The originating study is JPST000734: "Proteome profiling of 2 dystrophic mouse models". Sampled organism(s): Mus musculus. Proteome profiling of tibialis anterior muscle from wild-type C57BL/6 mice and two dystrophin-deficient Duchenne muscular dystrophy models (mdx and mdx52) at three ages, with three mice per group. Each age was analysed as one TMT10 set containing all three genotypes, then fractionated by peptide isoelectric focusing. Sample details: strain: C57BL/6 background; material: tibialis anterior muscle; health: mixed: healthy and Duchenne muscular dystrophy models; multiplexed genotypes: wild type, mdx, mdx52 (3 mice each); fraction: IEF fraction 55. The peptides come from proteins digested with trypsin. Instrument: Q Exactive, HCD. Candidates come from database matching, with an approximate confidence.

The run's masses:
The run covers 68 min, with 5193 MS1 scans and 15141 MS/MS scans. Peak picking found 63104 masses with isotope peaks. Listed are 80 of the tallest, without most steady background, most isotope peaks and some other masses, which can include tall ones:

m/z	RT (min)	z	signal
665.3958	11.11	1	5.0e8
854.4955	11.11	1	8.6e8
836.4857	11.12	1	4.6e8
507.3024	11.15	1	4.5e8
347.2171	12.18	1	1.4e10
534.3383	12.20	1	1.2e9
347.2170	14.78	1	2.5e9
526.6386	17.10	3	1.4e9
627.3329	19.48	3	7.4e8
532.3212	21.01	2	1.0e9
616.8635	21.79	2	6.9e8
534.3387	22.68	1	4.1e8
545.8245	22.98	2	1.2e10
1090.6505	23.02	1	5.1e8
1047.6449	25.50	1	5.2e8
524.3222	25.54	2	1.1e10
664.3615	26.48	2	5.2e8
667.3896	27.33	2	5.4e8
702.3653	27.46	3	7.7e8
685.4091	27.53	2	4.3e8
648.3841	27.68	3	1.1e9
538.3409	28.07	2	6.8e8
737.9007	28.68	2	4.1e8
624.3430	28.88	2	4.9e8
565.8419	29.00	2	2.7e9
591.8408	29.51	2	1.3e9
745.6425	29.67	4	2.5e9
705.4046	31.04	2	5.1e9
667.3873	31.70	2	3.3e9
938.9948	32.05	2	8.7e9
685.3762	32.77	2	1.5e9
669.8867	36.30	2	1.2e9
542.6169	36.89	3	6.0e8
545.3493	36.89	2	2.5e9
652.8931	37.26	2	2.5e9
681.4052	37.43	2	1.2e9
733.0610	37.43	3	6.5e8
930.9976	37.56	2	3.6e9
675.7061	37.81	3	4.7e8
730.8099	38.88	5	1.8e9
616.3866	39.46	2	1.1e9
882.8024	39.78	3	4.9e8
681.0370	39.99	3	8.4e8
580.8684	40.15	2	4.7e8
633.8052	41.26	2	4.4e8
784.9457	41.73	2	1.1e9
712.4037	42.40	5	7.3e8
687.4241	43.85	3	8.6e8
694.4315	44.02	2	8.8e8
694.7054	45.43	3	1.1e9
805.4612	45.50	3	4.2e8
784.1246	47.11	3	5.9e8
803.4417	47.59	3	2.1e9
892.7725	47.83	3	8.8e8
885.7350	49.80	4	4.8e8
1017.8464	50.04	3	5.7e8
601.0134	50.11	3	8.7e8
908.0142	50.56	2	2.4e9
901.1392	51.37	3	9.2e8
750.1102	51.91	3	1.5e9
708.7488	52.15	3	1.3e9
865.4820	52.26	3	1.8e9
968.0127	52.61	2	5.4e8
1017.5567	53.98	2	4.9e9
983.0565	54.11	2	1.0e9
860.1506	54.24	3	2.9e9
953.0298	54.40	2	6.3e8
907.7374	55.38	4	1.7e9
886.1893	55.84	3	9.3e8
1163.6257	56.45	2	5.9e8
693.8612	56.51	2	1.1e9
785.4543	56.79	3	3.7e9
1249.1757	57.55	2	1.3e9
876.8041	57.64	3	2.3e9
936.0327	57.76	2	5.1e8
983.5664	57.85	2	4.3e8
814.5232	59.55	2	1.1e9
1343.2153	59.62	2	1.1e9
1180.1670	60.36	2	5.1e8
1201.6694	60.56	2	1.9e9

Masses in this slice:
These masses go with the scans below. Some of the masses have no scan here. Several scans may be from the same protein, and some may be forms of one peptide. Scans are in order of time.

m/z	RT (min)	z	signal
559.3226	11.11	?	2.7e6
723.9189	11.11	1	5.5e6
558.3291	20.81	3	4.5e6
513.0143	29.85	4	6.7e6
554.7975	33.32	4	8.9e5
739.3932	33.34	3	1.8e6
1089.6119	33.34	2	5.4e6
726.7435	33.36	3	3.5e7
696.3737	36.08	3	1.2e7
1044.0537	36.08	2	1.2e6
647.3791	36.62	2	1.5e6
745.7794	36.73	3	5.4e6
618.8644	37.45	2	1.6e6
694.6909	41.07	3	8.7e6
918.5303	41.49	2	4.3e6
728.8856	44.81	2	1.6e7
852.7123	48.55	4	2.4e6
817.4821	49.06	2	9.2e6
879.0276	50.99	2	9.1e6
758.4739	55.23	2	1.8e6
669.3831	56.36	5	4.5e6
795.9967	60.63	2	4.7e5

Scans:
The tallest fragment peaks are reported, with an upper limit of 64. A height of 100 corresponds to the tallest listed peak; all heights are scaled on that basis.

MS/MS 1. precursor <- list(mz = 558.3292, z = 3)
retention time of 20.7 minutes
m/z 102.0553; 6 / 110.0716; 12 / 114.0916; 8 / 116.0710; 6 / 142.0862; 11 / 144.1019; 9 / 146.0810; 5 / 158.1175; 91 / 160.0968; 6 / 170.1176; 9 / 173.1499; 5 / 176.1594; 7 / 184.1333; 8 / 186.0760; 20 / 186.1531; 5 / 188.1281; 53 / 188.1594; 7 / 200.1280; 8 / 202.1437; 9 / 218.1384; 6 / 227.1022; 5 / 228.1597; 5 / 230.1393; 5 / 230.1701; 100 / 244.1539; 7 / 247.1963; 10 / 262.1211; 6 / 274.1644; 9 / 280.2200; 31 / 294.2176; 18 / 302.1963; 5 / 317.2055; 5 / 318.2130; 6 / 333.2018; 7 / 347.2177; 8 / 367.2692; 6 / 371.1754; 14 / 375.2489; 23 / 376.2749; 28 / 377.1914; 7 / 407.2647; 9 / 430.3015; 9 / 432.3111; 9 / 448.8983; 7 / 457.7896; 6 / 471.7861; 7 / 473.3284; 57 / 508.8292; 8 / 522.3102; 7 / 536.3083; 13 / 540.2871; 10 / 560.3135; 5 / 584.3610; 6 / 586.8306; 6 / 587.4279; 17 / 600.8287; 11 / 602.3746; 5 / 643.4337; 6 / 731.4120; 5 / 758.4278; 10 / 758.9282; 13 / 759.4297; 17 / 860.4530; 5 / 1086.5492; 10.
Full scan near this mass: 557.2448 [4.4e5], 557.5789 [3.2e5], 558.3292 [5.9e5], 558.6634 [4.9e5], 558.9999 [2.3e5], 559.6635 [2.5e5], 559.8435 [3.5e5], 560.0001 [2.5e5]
Peptide: [TMT6plex]-K[TMT6plex]PEEEEPK[TMT6plex]
Certainty: near certain, 99%
Protein: Titin (Ttn, A2ASS6)
Identified fragments: 102.0553 -> Imm-E | 230.1701 -> cleaved tag | 294.2176 -> b1^2+ | 376.2749 -> y1 | 407.2647 -> b3^2+ | 471.7861 -> b4^2+ | 473.3284 -> y2 | 536.3083 -> b5^2+ | 584.3610 -> y3-H2O | 587.4279 -> b1 | 600.8287 -> b6^2+ | 602.3746 -> y3 | 731.4120 -> y4 | 860.4530 -> y5 | 1086.5492 -> y7

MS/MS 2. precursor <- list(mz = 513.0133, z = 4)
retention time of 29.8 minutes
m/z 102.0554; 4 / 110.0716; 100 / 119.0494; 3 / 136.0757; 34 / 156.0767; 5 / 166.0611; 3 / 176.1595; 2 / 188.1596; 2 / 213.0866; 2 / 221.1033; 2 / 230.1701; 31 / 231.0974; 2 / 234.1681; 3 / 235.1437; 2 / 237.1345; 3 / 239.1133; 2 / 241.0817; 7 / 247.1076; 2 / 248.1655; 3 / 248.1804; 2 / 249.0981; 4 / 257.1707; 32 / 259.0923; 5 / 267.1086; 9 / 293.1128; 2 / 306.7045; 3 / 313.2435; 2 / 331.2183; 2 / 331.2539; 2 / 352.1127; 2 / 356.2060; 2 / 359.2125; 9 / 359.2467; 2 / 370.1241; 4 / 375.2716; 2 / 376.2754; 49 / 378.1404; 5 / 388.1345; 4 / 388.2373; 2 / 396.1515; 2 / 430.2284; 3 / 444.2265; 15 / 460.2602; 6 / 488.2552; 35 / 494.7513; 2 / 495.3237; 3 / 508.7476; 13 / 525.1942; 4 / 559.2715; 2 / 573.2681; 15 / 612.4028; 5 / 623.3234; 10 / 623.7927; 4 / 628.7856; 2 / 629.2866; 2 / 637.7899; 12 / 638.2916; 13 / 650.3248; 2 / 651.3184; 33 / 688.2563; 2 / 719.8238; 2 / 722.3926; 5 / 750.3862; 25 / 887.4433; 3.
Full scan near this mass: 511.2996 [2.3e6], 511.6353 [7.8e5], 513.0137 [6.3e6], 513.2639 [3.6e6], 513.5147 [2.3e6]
Peptide: [TMT6plex]-EEYVHEEEYVHK[TMT6plex]
Certainty: near certain, 99%
Protein: Titin (Ttn, A2ASS6)
Identified fragments: 102.0554 -> Imm-E | 110.0716 -> Imm-H | 136.0757 -> Imm-Y | 230.1701 -> cleaved tag | 231.0974 -> int. EE-CO | 237.1345 -> int. VH | 239.1133 -> int. HE-CO | 241.0817 -> int. EE-H2O | 249.0981 -> int. HE-H2O | 257.1707 -> y2^2+ | 259.0923 -> int. EE | 267.1086 -> int. HE | 293.1128 -> int. EY | 306.7045 -> y3^2+ | 331.2183 -> a1 | 359.2125 -> b1 | 359.2467 -> y1-NH3 | 370.1241 -> int. EEE-H2O | 376.2754 -> y1 | 378.1404 -> int. HEE-H2O | 388.1345 -> int. EEE | 388.2373 -> y4^2+ | 396.1515 -> int. HEE | 444.2265 -> b5^2+ | 460.2602 -> a2 | 488.2552 -> b2 | 495.3237 -> y2-H2O | 508.7476 -> b6^2+ | 525.1942 -> int. HEEE | 573.2681 -> b7^2+ | 612.4028 -> y3 | 623.3234 -> a3 | 628.7856 -> b8-H2O^2+ | 629.2866 -> b8-H2O^2+ M+1 | 637.7899 -> b8^2+ | 638.2916 -> b8^2+ M+1 | 650.3248 -> y8^2+ | 651.3184 -> b3 | 722.3926 -> a4 | 750.3862 -> b4 | 887.4433 -> b5

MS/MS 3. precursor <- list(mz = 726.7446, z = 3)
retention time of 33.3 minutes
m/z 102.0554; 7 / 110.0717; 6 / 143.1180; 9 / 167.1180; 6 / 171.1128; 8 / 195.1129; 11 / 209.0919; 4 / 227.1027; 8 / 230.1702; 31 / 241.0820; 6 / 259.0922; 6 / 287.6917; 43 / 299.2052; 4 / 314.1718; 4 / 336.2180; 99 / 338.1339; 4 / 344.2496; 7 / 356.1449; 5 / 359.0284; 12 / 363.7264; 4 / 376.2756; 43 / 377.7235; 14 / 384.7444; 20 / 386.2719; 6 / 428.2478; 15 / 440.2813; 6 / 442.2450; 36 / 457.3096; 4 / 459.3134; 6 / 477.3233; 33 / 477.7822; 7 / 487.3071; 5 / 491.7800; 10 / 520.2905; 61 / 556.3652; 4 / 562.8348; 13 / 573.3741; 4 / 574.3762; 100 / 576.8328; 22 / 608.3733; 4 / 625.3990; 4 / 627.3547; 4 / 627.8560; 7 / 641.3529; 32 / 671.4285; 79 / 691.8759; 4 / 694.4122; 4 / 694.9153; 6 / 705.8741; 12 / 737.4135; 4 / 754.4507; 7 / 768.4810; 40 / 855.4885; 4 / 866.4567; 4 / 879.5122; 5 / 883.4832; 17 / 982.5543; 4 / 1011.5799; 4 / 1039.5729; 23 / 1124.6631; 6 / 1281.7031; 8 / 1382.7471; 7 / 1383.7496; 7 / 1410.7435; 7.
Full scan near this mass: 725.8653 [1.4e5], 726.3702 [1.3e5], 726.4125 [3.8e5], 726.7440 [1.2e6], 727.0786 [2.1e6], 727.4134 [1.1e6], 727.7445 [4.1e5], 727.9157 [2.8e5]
Peptide: [TMT6plex]-RAPAEEVGIEEPPPTK[TMT6plex]
Certainty: near certain, 99%
Protein: Titin (Ttn, A2ASS6)
Identified fragments: 102.0554 -> Imm-E | 143.1180 -> int. GI-CO | 167.1180 -> int. PP-CO | 171.1128 -> int. GI | 195.1129 -> int. PP | 209.0919 -> int. EP-H2O | 227.1027 -> int. EP | 230.1702 -> cleaved tag | 241.0820 -> int. EE-H2O | 259.0922 -> int. EE | 287.6917 -> y3^2+ | 336.2180 -> y4^2+ | 338.1339 -> int. EEP-H2O | 356.1449 -> int. EEP | 376.2756 -> y1 | 377.7235 -> b5^2+ | 384.7444 -> y5^2+ | 386.2719 -> b1 | 440.2813 -> b2-NH3 | 442.2450 -> b6^2+ | 457.3096 -> b2 | 459.3134 -> y2-H2O | 477.3233 -> y2 | 491.7800 -> b7^2+ | 520.2905 -> b8^2+ | 556.3652 -> y3-H2O | 574.3762 -> y3 | 576.8328 -> b9^2+ | 608.3733 -> b4-NH3 | 625.3990 -> b4 | 641.3529 -> b10^2+ | 671.4285 -> y4 | 705.8741 -> b11^2+ | 737.4135 -> b5-NH3 | 768.4810 -> y5 | 855.4885 -> a6 | 866.4567 -> b6-NH3 | 879.5122 -> y6-H2O | 883.4832 -> b6 | 982.5543 -> b7 | 1011.5799 -> a8 | 1039.5729 -> b8 | 1281.7031 -> b10 | 1382.7471 -> a11 | 1383.7496 -> a11 M+1 | 1410.7435 -> b11

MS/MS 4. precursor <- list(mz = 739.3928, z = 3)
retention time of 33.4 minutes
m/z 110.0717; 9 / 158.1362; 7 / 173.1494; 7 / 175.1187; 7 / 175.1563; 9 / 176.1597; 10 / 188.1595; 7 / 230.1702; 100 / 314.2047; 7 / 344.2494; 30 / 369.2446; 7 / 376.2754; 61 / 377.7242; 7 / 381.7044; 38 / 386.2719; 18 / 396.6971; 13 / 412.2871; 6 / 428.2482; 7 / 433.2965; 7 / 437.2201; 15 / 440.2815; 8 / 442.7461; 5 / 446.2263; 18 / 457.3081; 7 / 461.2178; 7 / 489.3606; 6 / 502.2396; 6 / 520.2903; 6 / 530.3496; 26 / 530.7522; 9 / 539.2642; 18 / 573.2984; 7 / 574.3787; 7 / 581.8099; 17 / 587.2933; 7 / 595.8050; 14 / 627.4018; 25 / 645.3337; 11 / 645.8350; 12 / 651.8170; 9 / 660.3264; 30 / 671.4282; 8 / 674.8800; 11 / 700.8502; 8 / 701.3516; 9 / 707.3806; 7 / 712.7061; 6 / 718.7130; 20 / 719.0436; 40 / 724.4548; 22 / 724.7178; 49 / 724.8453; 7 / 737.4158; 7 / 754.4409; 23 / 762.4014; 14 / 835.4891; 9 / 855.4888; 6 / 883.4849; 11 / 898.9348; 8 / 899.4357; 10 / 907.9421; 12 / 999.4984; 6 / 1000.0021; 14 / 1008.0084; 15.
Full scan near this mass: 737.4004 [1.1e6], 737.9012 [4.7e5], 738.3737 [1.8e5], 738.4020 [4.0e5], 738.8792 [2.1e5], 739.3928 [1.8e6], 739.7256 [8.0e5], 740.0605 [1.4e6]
Compared with scan 3, this peptide measures about 37.94 Da heavier. The peaks in common include scan 3's b1, b2, b5^2+, y1, y3 and y4. Moved by the same mass, divided by the ion's charge: that scan's b6^2+ to 461.2178, b8^2+ to 539.2642, b9^2+ to 595.8050, b10^2+ to 660.3264, b11^2+ to 724.8453.
Peptide: [TMT6plex]-RAPAEEVGIEEPPPTK[TMT6plex], carrying a calcium ion in place of two protons (+37.947 Da) at an undetermined site
Certainty: very likely, 90%
Protein: Titin (Ttn, A2ASS6)
Identified fragments: 230.1702 -> cleaved tag | 376.2754 -> y1 | 377.7242 -> b5^2+ | 386.2719 -> b1 | 440.2815 -> b2-NH3 | 457.3081 -> b2 | 461.2178 -> b6^2+ | 502.2396 -> b7-NH3^2+ | 530.7522 -> b8-NH3^2+ | 539.2642 -> b8^2+ | 574.3787 -> y3 | 587.2933 -> b9-NH3^2+ | 595.8050 -> b9^2+ | 651.8170 -> b10-NH3^2+ | 660.3264 -> b10^2+ | 671.4282 -> y4 | 724.8453 -> b11^2+ | 737.4158 -> b5-NH3 | 754.4409 -> b5

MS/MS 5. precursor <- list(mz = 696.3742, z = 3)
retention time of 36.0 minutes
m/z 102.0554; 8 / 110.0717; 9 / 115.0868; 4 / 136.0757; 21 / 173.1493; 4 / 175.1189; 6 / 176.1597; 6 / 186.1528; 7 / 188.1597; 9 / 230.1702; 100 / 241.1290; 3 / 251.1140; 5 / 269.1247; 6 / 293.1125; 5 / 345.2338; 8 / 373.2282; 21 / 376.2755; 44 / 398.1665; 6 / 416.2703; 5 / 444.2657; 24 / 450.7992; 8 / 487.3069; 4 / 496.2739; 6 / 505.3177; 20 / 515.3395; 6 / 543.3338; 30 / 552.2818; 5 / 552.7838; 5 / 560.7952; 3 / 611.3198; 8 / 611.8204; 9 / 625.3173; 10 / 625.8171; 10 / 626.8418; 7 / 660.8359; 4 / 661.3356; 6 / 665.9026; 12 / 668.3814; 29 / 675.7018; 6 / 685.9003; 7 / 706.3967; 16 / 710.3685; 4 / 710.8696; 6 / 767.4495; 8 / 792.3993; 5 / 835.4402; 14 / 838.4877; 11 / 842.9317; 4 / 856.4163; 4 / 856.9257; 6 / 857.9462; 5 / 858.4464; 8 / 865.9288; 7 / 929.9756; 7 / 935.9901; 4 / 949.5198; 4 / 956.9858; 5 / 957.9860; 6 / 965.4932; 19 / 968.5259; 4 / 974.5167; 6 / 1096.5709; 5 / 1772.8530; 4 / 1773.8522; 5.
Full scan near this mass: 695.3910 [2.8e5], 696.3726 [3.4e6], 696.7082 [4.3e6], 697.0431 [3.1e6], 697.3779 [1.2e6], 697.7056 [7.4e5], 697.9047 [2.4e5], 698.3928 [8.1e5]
Peptide: [TMT6plex]-E[Methyl]AVYEREEAVYEK[TMT6plex]
Certainty: very likely, 90%
Protein: Titin (Ttn, A2ASS6)
Identified fragments: 102.0554 -> Imm-E | 136.0757 -> Imm-Y | 230.1702 -> cleaved tag | 293.1125 -> int. YE | 345.2338 -> a1 | 373.2282 -> b1 | 376.2755 -> y1 | 416.2703 -> a2 | 444.2657 -> b2 | 487.3069 -> y2-H2O | 496.2739 -> b6^2+ | 505.3177 -> y2 | 515.3395 -> a3 | 543.3338 -> b3 | 552.2818 -> b7-NH3^2+ | 552.7838 -> b7-NH3^2+ M+1 | 560.7952 -> b7^2+ | 625.3173 -> b8^2+ | 625.8171 -> b8^2+ M+1 | 626.8418 -> y8^2+ | 660.8359 -> b9^2+ | 661.3356 -> b9^2+ M+1 | 668.3814 -> y3 | 706.3967 -> b4 | 710.3685 -> b10^2+ | 710.8696 -> b10^2+ M+1 | 767.4495 -> y4 | 835.4402 -> b5 | 838.4877 -> y5 | 856.4163 -> b12^2+ | 856.9257 -> b12^2+ M+1 | 857.9462 -> y12^2+ | 858.4464 -> y12^2+ M+1 | 949.5198 -> y6-H2O | 974.5167 -> b6-NH3 | 1096.5709 -> y7

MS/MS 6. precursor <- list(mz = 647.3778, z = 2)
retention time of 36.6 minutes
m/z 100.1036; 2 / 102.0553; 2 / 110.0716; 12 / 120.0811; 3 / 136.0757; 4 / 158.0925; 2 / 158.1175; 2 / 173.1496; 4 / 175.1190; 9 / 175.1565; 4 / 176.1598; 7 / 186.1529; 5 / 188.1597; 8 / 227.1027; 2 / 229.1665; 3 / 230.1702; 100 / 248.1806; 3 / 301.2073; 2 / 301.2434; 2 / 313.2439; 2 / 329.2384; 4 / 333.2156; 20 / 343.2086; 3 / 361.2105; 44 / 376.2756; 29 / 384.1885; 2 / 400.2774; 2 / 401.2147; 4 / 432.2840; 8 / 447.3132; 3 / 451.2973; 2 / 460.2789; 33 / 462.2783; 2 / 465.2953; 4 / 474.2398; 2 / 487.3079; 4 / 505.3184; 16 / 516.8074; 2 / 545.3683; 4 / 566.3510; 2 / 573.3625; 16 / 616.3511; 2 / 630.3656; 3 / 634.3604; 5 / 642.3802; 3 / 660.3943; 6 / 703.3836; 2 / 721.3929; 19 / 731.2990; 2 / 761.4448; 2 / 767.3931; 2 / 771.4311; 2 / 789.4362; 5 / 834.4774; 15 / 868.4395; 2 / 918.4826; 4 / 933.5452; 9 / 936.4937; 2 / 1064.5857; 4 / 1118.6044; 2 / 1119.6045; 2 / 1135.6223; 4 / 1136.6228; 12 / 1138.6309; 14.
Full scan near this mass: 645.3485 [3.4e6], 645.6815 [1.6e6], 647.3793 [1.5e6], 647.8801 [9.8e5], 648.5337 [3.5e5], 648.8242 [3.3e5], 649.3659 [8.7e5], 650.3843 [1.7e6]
Peptide: [TMT6plex]-MVISEEK[TMT6plex]
Certainty: near certain, 99%
Protein: Titin (Ttn, A2ASS6)
Identified fragments: 102.0553 -> Imm-E | 230.1702 -> cleaved tag | 333.2156 -> a1 | 361.2105 -> b1 | 376.2756 -> y1 | 432.2840 -> a2 | 460.2789 -> b2 | 487.3079 -> y2-H2O | 505.3184 -> y2 | 545.3683 -> a3 | 573.3625 -> b3 | 616.3511 -> y3-H2O | 634.3604 -> y3 | 642.3802 -> b4-H2O | 660.3943 -> b4 | 703.3836 -> y4-H2O | 721.3929 -> y4 | 761.4448 -> a5 | 771.4311 -> b5-H2O | 789.4362 -> b5 | 834.4774 -> y5 | 918.4826 -> b6 | 933.5452 -> y6

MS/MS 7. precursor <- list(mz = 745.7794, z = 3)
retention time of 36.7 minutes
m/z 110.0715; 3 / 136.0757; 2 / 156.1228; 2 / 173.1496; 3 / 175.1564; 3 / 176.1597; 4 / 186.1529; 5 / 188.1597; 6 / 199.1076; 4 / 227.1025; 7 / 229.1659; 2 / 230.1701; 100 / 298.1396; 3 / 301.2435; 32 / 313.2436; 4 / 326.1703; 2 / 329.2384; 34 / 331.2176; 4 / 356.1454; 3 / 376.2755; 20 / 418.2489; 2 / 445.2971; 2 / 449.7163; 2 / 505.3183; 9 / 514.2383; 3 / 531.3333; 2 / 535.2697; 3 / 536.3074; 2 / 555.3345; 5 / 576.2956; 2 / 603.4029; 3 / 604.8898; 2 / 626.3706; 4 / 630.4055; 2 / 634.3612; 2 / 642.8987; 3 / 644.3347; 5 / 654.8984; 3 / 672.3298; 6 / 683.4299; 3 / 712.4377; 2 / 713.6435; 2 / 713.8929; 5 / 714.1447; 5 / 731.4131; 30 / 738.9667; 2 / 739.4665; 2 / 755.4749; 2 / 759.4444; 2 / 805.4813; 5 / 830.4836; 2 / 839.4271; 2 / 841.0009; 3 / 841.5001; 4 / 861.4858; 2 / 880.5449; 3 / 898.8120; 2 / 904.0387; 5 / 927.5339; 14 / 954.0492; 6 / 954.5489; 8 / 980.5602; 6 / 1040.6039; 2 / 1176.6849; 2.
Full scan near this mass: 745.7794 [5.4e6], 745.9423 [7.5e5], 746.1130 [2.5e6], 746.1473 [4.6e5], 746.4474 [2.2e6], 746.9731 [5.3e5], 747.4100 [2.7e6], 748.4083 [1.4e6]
Peptide: [TMT6plex]-VPEAPK[Succinyl]K[TMT6plex]PVPEEK[TMT6plex]
Certainty: very likely, 85%
Protein: Titin (Ttn, A2ASS6)
Identified fragments: 199.1076 -> int. PE-CO | 227.1025 -> int. PE | 230.1701 -> cleaved tag | 298.1396 -> int. PEA | 301.2435 -> a1 | 326.1703 -> int. PK[Succinyl] | 329.2384 -> b1 | 356.1454 -> int. PEE | 376.2755 -> y1 | 505.3183 -> y2 | 555.3345 -> b3 | 626.3706 -> b4 | 634.3612 -> y3 | 642.8987 -> y7^2+ | 654.8984 -> b7^2+ | 683.4299 -> int. PK[Succinyl]K[TMT6plex] | 731.4131 -> y4 | 805.4813 -> y9^2+ | 830.4836 -> y5 | 841.0009 -> y10^2+ | 841.5001 -> y10^2+ M+1 | 927.5339 -> y6 | 954.0492 -> y12^2+ | 954.5489 -> y12^2+ M+1 | 980.5602 -> int. PEAPK[Succinyl]K[TMT6plex]

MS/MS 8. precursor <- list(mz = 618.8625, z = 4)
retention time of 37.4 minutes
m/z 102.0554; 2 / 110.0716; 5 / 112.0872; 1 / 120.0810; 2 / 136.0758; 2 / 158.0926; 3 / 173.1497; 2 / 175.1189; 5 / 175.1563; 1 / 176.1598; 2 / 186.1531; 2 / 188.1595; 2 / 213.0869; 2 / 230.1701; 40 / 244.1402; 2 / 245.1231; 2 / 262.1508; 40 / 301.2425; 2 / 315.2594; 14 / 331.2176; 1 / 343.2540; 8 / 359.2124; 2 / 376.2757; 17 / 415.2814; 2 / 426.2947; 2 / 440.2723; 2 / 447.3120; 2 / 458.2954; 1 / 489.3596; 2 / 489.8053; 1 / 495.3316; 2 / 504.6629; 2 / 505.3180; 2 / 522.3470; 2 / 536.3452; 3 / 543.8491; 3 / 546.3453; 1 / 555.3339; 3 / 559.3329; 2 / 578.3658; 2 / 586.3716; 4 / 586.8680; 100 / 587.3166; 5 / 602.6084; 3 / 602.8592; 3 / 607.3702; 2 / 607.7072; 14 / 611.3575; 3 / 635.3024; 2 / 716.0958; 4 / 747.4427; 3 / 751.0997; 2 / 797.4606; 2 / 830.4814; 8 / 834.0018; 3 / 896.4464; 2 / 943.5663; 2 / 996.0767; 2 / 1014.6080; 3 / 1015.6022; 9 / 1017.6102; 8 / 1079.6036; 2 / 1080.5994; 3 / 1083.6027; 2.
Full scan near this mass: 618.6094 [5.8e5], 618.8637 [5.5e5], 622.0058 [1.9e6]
Peptide: [TMT6plex]-EIK[TMT6plex]LEM[Oxidation]K[TMT6plex]PPDIPDSR selected as M+1
Certainty: near certain, 98%
Protein: Titin (Ttn, A2ASS6)
Identified fragments: 102.0554 -> Imm-E | 112.0872 -> Imm-R-NH3 | 158.0926 -> y1-NH3 | 175.1189 -> y1 | 230.1701 -> cleaved tag | 244.1402 -> y2-H2O | 245.1231 -> y2-NH3 | 262.1508 -> y2 | 331.2176 -> a1 | 359.2124 -> b1 | 415.2814 -> b3^2+ | 536.3452 -> b5^2+ | 587.3166 -> y5 | 602.6084 -> prec-CH4SO^4+ | 602.8592 -> prec-CH4SO^4+ M+1 | 896.4464 -> y8

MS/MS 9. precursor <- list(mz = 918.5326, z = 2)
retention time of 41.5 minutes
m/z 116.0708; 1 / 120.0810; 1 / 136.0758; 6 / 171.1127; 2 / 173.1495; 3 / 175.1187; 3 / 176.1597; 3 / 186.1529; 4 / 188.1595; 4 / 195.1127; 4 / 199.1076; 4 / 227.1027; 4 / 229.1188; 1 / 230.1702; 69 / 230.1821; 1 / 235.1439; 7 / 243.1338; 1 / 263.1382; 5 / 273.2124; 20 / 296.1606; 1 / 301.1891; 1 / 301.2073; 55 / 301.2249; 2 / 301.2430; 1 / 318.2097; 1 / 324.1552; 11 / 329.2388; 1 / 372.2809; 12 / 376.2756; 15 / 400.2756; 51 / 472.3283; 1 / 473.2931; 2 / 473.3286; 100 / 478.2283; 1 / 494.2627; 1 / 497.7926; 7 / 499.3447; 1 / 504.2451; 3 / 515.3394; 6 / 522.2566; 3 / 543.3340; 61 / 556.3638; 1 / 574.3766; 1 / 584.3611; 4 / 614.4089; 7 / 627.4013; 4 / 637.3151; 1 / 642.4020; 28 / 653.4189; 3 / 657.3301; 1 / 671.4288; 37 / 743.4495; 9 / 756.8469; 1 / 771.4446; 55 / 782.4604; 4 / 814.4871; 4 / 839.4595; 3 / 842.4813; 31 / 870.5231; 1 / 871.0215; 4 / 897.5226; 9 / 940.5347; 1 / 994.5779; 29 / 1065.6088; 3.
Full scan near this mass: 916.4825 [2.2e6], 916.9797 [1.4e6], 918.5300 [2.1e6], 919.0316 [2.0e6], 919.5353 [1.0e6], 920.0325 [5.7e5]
Peptide: [TMT6plex]-AVE[Methyl]VEAPPEPTPK[TMT6plex]
Certainty: very likely, 90%
Protein: Titin (Ttn, A2ASS6)
Identified fragments: 171.1127 -> int. PT-CO | 195.1127 -> int. PP | 199.1076 -> int. PT | 227.1027 -> int. PE | 229.1188 -> int. VE | 230.1702 -> cleaved tag | 243.1338 -> int. VE[Methyl] | 273.2124 -> a1 | 296.1606 -> int. PTP | 301.2073 -> b1 | 324.1552 -> int. PPE | 372.2809 -> a2 | 376.2756 -> y1 | 400.2756 -> b2 | 473.3286 -> y2 | 497.7926 -> y7^2+ | 515.3394 -> a3 | 522.2566 -> int. PPEPT | 543.3340 -> b3 | 556.3638 -> y3-H2O | 574.3766 -> y3 | 614.4089 -> a4 | 642.4020 -> b4 | 653.4189 -> y4-H2O | 671.4288 -> y4 | 743.4495 -> a5 | 771.4446 -> b5 | 782.4604 -> y5-H2O | 814.4871 -> a6 | 842.4813 -> b6 | 897.5226 -> y6 | 994.5779 -> y7 | 1065.6088 -> y8

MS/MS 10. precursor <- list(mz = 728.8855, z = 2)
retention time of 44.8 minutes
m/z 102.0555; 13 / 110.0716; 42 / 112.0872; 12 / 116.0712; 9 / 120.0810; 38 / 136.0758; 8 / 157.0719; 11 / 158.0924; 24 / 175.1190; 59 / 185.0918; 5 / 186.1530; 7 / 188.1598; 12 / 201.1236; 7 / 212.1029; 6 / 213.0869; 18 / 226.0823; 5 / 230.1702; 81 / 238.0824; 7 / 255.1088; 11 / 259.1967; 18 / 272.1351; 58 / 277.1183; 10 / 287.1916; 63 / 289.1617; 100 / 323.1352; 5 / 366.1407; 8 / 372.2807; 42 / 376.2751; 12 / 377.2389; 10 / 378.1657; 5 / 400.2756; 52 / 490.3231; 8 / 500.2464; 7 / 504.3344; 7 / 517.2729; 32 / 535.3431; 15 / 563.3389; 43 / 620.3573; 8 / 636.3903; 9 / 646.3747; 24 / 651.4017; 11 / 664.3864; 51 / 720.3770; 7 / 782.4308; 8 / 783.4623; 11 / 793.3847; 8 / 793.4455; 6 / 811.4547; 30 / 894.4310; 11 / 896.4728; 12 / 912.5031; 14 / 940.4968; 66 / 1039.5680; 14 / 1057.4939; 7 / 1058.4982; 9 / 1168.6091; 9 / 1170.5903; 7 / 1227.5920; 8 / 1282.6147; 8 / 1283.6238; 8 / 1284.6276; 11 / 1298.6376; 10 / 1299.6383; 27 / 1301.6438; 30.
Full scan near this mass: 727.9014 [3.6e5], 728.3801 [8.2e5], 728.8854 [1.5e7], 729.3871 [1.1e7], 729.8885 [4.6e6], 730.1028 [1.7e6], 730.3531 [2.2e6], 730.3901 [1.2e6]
Peptide: [TMT6plex]-GLYTFEVENR
Certainty: near certain, 99%
Protein: Titin (Ttn, A2ASS6)
Identified fragments: 102.0555 -> Imm-E | 112.0872 -> Imm-R-NH3 | 120.0810 -> Imm-F | 136.0758 -> Imm-Y | 158.0924 -> y1-NH3 | 175.1190 -> y1 | 230.1702 -> cleaved tag | 259.1967 -> a1 | 272.1351 -> y2-NH3 | 277.1183 -> int. FE | 287.1916 -> b1 | 289.1617 -> y2 | 372.2807 -> a2 | 378.1657 -> int. TFE | 400.2756 -> b2 | 500.2464 -> y4-NH3 | 517.2729 -> y4 | 535.3431 -> a3 | 563.3389 -> b3 | 636.3903 -> a4 | 646.3747 -> b4-H2O | 664.3864 -> b4 | 720.3770 -> prec-NH3^2+ | 783.4623 -> a5 | 793.3847 -> y6 | 793.4455 -> b5-H2O | 811.4547 -> b5 | 894.4310 -> y7 | 912.5031 -> a6 | 940.4968 -> b6 | 1039.5680 -> b7 | 1057.4939 -> y8 | 1058.4982 -> y8 M+1 | 1168.6091 -> b8

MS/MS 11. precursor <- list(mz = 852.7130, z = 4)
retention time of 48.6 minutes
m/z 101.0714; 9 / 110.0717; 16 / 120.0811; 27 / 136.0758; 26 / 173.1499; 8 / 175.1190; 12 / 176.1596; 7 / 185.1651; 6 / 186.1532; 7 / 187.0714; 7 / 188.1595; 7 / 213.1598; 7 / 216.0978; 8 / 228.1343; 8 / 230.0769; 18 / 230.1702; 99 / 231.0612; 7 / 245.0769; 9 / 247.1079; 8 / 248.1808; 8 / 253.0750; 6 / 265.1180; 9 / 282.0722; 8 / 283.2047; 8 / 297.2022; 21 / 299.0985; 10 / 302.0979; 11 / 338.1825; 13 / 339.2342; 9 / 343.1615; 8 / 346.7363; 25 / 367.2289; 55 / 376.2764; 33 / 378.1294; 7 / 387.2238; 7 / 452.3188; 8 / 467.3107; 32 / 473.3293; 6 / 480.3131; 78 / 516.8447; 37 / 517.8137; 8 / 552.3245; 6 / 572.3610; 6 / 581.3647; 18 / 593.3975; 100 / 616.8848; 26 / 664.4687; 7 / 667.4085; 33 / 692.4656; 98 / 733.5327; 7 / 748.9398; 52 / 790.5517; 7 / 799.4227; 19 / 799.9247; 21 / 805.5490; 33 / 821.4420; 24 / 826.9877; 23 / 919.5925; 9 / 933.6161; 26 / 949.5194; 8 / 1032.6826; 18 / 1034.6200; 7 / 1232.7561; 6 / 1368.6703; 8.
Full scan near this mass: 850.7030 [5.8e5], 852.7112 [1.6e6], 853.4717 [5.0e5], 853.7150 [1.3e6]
Peptide: [TMT6plex]-HILVINDSQFDDEGVYTAEVE[Methyl]GK[TMT6plex]K[TMT6plex]
Certainty: very likely, 90%
Protein: Titin (Ttn, A2ASS6)
Identified fragments: 101.0714 -> Imm-Q | 110.0717 -> Imm-H | 120.0811 -> Imm-F | 136.0758 -> Imm-Y | 185.1651 -> int. LV-CO | 187.0714 -> int. EG | 213.1598 -> int. LV | 216.0978 -> int. SQ | 228.1343 -> int. IN | 230.0769 -> int. ND | 230.1702 -> cleaved tag | 231.0612 -> int. DD | 245.0769 -> int. DE | 247.1079 -> int. YT-H2O | 265.1180 -> int. YT | 297.2022 -> b3^2+ | 302.0979 -> int. DEG | 339.2342 -> a1 | 343.1615 -> int. IND | 346.7363 -> b4^2+ | 367.2289 -> b1 | 376.2764 -> y1 | 378.1294 -> int. FDD | 452.3188 -> a2 | 467.3107 -> y4^2+ | 480.3131 -> b2 | 516.8447 -> y5^2+ | 517.8137 -> b7^2+ | 552.3245 -> b8-H2O^2+ | 572.3610 -> y6-H2O^2+ | 581.3647 -> y6^2+ | 593.3975 -> b3 | 616.8848 -> y7^2+ | 664.4687 -> a4 | 667.4085 -> y8^2+ | 692.4656 -> b4 | 733.5327 -> y2 | 748.9398 -> y9^2+ | 790.5517 -> y3 | 805.5490 -> b5 | 826.9877 -> y11^2+ | 919.5925 -> b6 | 933.6161 -> y4 | 1032.6826 -> y5 | 1034.6200 -> b7 | 1232.7561 -> y7

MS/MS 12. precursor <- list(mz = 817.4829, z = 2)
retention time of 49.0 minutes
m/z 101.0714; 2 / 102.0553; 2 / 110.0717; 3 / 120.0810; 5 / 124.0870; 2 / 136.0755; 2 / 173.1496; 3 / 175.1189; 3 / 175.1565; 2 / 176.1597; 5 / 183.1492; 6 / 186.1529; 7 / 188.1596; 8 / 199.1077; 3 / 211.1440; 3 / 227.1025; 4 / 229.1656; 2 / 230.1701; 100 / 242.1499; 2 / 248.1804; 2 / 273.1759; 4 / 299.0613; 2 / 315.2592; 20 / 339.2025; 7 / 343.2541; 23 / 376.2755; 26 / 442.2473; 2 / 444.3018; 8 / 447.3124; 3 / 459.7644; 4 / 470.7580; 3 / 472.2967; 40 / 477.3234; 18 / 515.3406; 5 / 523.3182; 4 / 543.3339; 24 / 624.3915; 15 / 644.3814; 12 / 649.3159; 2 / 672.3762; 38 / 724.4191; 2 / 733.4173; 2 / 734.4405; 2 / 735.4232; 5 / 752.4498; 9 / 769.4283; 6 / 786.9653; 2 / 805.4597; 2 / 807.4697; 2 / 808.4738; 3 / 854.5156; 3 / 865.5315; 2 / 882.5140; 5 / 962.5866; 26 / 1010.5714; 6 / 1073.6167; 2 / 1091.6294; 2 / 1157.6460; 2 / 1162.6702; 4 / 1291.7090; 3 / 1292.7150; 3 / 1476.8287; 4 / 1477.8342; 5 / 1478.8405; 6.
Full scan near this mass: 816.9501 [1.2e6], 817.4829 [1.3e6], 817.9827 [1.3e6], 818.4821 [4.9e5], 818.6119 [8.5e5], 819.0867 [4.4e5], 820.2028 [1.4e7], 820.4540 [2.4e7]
Peptide: [TMT6plex]-IEAEPIQFTK[TMT6plex]
Certainty: near certain, 99%
Protein: Titin (Ttn, A2ASS6)
Identified fragments: 101.0714 -> Imm-Q | 102.0553 -> Imm-E | 120.0810 -> Imm-F | 183.1492 -> int. PI-CO | 199.1077 -> int. EP-CO | 211.1440 -> int. PI | 227.1025 -> int. EP | 230.1701 -> cleaved tag | 242.1499 -> int. IQ | 315.2592 -> a1 | 339.2025 -> int. PIQ | 343.2541 -> b1 | 376.2755 -> y1 | 444.3018 -> a2 | 472.2967 -> b2 | 477.3234 -> y2 | 515.3406 -> a3 | 543.3339 -> b3 | 624.3915 -> y3 | 644.3814 -> a4 | 672.3762 -> b4 | 734.4405 -> y4-H2O | 735.4232 -> y4-NH3 | 752.4498 -> y4 | 769.4283 -> b5 | 808.4738 -> prec-H2O^2+ | 854.5156 -> a6 | 865.5315 -> y5 | 882.5140 -> b6 | 962.5866 -> y6 | 1010.5714 -> b7 | 1073.6167 -> y7-H2O | 1091.6294 -> y7 | 1157.6460 -> b8 | 1162.6702 -> y8 | 1291.7090 -> y9 | 1292.7150 -> y9 M+1

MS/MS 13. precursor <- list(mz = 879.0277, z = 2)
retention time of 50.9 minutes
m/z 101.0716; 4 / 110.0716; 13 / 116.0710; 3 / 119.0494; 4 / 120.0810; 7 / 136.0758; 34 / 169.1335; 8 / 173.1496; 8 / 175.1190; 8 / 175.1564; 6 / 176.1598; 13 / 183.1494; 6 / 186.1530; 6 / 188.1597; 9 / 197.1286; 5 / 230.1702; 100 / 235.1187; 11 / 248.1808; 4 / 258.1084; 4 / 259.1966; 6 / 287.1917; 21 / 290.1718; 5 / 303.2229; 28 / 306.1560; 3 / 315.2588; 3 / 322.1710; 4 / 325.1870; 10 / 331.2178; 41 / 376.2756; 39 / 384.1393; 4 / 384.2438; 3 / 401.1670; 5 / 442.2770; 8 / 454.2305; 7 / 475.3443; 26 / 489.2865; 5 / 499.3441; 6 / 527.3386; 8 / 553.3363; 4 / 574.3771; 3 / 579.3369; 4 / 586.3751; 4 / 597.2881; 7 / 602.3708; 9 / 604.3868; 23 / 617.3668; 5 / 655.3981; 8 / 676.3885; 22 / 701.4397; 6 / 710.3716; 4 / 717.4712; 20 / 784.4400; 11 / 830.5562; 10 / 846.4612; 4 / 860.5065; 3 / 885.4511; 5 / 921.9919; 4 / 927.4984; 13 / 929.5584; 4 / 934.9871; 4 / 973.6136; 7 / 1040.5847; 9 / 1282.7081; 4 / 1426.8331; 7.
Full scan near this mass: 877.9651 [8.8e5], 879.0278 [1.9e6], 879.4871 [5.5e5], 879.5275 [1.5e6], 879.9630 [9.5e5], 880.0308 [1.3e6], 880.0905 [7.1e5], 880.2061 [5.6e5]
Peptide: [TMT6plex]-TPVQEE[Methyl]IIEVK[TMT6plex]
Certainty: very likely, 90%
Protein: Titin (Ttn, A2ASS6)
Identified fragments: 101.0716 -> Imm-Q | 230.1702 -> cleaved tag | 303.2229 -> a1 | 325.1870 -> int. PVQ | 331.2178 -> b1 | 376.2756 -> y1 | 401.1670 -> int. QEE[Methyl] | 454.2305 -> int. PVQE | 475.3443 -> y2 | 499.3441 -> a3 | 527.3386 -> b3 | 586.3751 -> y3-H2O | 597.2881 -> int. PVQEE[Methyl] | 604.3868 -> y3 | 655.3981 -> b4 | 710.3716 -> int. PVQEE[Methyl]I | 717.4712 -> y4 | 784.4400 -> b5 | 830.5562 -> y5 | 927.4984 -> b6 | 973.6136 -> y6 | 1040.5847 -> b7 | 1282.7081 -> b9 | 1426.8331 -> y10

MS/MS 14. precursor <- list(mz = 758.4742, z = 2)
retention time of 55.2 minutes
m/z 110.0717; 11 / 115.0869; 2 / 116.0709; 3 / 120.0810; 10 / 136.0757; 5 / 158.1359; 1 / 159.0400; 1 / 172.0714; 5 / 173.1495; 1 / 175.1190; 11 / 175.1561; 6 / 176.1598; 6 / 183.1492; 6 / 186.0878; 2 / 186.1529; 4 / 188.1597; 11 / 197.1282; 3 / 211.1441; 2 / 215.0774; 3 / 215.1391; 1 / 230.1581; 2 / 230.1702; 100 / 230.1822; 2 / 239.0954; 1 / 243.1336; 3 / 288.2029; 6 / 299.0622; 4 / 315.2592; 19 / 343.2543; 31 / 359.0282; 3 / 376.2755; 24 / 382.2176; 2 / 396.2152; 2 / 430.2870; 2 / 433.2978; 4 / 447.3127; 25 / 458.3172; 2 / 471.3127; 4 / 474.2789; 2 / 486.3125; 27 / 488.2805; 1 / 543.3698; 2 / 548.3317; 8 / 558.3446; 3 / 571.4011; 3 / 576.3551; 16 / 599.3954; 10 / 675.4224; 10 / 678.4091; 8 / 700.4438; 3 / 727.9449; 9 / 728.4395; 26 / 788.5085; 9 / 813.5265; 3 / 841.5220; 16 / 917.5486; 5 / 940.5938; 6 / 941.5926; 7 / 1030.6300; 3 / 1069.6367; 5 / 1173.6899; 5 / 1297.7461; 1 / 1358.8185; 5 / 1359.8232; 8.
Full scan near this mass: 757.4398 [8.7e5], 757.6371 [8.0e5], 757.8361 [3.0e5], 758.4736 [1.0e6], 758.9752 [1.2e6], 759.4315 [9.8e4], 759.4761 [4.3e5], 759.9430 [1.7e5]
Peptide: [TMT6plex]-IE[Methyl]LELVEAK[TMT6plex]
Certainty: very likely, 90%
Protein: Titin (Ttn, A2ASS6)
Identified fragments: 215.1391 -> int. LE-CO | 230.1702 -> cleaved tag | 243.1336 -> int. LE | 315.2592 -> a1 | 343.2543 -> b1 | 376.2755 -> y1 | 430.2870 -> y2-NH3 | 447.3127 -> y2 | 458.3172 -> a2 | 486.3125 -> b2 | 558.3446 -> y3-H2O | 571.4011 -> a3 | 576.3551 -> y3 | 599.3954 -> b3 | 675.4224 -> y4 | 700.4438 -> a4 | 728.4395 -> b4 | 788.5085 -> y5 | 813.5265 -> a5 | 841.5220 -> b5 | 917.5486 -> y6 | 940.5938 -> b6 | 941.5926 -> b6 M+1 | 1030.6300 -> y7 | 1069.6367 -> b7 | 1173.6899 -> y8

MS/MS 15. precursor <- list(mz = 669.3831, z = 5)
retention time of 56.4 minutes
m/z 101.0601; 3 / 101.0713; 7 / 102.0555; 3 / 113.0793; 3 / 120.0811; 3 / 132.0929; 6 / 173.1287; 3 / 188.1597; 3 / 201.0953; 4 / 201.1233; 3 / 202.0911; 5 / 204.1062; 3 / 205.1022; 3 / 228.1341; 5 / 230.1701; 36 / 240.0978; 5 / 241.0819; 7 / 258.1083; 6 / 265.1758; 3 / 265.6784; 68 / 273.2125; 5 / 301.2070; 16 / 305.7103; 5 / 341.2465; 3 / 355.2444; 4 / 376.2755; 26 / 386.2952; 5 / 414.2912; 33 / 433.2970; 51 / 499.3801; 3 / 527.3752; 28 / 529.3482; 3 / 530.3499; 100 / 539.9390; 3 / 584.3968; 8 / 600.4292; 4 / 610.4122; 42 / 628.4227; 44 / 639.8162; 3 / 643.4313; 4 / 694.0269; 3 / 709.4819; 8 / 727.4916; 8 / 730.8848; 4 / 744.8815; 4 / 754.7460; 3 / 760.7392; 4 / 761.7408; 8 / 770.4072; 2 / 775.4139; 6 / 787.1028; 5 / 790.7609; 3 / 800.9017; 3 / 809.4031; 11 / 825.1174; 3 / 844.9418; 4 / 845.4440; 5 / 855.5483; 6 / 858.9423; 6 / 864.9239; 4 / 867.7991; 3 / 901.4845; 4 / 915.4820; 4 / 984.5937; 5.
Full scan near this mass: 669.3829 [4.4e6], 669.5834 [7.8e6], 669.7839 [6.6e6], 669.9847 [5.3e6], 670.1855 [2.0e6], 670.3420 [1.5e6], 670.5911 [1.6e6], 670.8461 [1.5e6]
Peptide: [TMT6plex]-ALLTVQEPPSFVK[TMT6plex]EPEPLEVLPGK[TMT6plex] and a calcium ion in place of two protons (+37.947 Da), position not fixed by the fragments
Certainty: very likely, 90%
Protein: Titin (Ttn, A2ASS6)
Identified fragments: 101.0713 -> Imm-Q | 102.0555 -> Imm-E | 120.0811 -> Imm-F | 173.1287 -> int. TV-CO | 201.1233 -> int. TV | 228.1341 -> int. VQ | 230.1701 -> cleaved tag | 240.0978 -> int. QE-H2O | 258.1083 -> int. QE | 265.6784 -> y3^2+ | 273.2125 -> a1 | 301.2070 -> b1 | 376.2755 -> y1 | 386.2952 -> a2 | 414.2912 -> b2 | 433.2970 -> y2 | 499.3801 -> a3 | 527.3752 -> b3 | 530.3499 -> y3 | 600.4292 -> a4 | 610.4122 -> b4-H2O | 628.4227 -> b4 | 643.4313 -> y4 | 709.4819 -> b5-H2O | 727.4916 -> b5 | 754.7460 -> y16^3+ | 787.1028 -> y17^3+ | 855.5483 -> b6 | 984.5937 -> b7

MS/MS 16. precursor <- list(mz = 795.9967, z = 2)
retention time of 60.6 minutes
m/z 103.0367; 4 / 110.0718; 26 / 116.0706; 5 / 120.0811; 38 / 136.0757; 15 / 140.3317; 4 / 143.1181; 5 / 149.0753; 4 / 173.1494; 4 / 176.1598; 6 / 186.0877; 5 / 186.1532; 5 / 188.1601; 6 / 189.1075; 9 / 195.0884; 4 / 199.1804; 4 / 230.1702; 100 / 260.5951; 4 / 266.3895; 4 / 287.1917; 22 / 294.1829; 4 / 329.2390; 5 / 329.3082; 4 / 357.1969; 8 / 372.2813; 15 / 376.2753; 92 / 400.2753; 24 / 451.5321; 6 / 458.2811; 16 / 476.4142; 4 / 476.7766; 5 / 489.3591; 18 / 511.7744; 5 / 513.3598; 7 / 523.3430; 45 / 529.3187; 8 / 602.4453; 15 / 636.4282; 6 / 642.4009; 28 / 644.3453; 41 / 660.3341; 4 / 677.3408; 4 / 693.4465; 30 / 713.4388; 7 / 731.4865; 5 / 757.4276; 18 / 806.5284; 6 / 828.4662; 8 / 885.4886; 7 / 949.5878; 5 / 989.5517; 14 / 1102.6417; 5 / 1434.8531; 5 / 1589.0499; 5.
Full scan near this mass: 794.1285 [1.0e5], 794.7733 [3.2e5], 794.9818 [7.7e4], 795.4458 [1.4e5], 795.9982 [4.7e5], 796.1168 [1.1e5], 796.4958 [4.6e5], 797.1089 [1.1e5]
Peptide: [TMT6plex]-GLLQ[Deamidated]AFELLK[TMT6plex]
Certainty: near certain, 99%
Protein: Titin (Ttn, A2ASS6)
Identified fragments: 120.0811 -> Imm-F | 230.1702 -> cleaved tag | 287.1917 -> b1 | 372.2813 -> a2 | 376.2753 -> y1 | 400.2753 -> b2 | 489.3591 -> y2 | 513.3598 -> b3 | 602.4453 -> y3 | 642.4009 -> b4 | 713.4388 -> b5 | 731.4865 -> y4 | 949.5878 -> y6 | 989.5517 -> b7 | 1102.6417 -> b8

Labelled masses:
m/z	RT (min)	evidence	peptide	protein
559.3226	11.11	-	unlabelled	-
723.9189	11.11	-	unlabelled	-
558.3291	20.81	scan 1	[TMT6plex]-K[TMT6plex]PEEEEPK[TMT6plex]	Ttn
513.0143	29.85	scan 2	[TMT6plex]-EEYVHEEEYVHK[TMT6plex]	Ttn
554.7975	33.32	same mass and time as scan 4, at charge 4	[TMT6plex]-RAPAEEVGIEEPPPTK[TMT6plex] with a calcium ion in place of two protons (+37.947 Da) (unlocalised)	Ttn
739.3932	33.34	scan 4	[TMT6plex]-RAPAEEVGIEEPPPTK[TMT6plex], carrying a calcium ion in place of two protons (+37.947 Da) at an undetermined site	Ttn
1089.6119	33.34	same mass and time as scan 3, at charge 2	[TMT6plex]-RAPAEEVGIEEPPPTK[TMT6plex]	Ttn
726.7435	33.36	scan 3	[TMT6plex]-RAPAEEVGIEEPPPTK[TMT6plex]	Ttn
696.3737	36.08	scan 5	[TMT6plex]-E[Methyl]AVYEREEAVYEK[TMT6plex]	Ttn
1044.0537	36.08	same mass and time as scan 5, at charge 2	[TMT6plex]-E[Methyl]AVYEREEAVYEK[TMT6plex]	Ttn
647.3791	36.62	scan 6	[TMT6plex]-MVISEEK[TMT6plex]	Ttn
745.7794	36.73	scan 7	[TMT6plex]-VPEAPK[Succinyl]K[TMT6plex]PVPEEK[TMT6plex]	Ttn
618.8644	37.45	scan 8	[TMT6plex]-EIK[TMT6plex]LEM[Oxidation]K[TMT6plex]PPDIPDSR selected as M+1	Ttn
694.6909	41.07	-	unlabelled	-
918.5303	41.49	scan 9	[TMT6plex]-AVE[Methyl]VEAPPEPTPK[TMT6plex]	Ttn
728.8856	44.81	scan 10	[TMT6plex]-GLYTFEVENR	Ttn
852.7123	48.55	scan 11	[TMT6plex]-HILVINDSQFDDEGVYTAEVE[Methyl]GK[TMT6plex]K[TMT6plex]	Ttn
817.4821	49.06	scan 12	[TMT6plex]-IEAEPIQFTK[TMT6plex]	Ttn
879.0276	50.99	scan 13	[TMT6plex]-TPVQEE[Methyl]IIEVK[TMT6plex]	Ttn
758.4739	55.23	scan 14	[TMT6plex]-IE[Methyl]LELVEAK[TMT6plex]	Ttn
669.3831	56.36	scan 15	[TMT6plex]-ALLTVQEPPSFVK[TMT6plex]EPEPLEVLPGK[TMT6plex] with a calcium ion in place of two protons (+37.947 Da) (unlocalised)	Ttn
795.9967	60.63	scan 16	[TMT6plex]-GLLQ[Deamidated]AFELLK[TMT6plex]	Ttn

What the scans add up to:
- Scans 1, 2, 3, 4, 5, 6, 7, 8, 9, 10, 11, 12, 13, 14, 15 and 16: 15 peptides of Titin (Ttn, A2ASS6). These scans cover residues 6773-6796, 7601-7610, 9493-9502, 9717-9726, 9815-9829, 9941-9953, 10107-10117, 10126-10132, 10202-10214, 10493-10508, 10800-10811, 11299-11307, 12747-12754, 12775-12787 and 13328-13351 of its 35213 residues.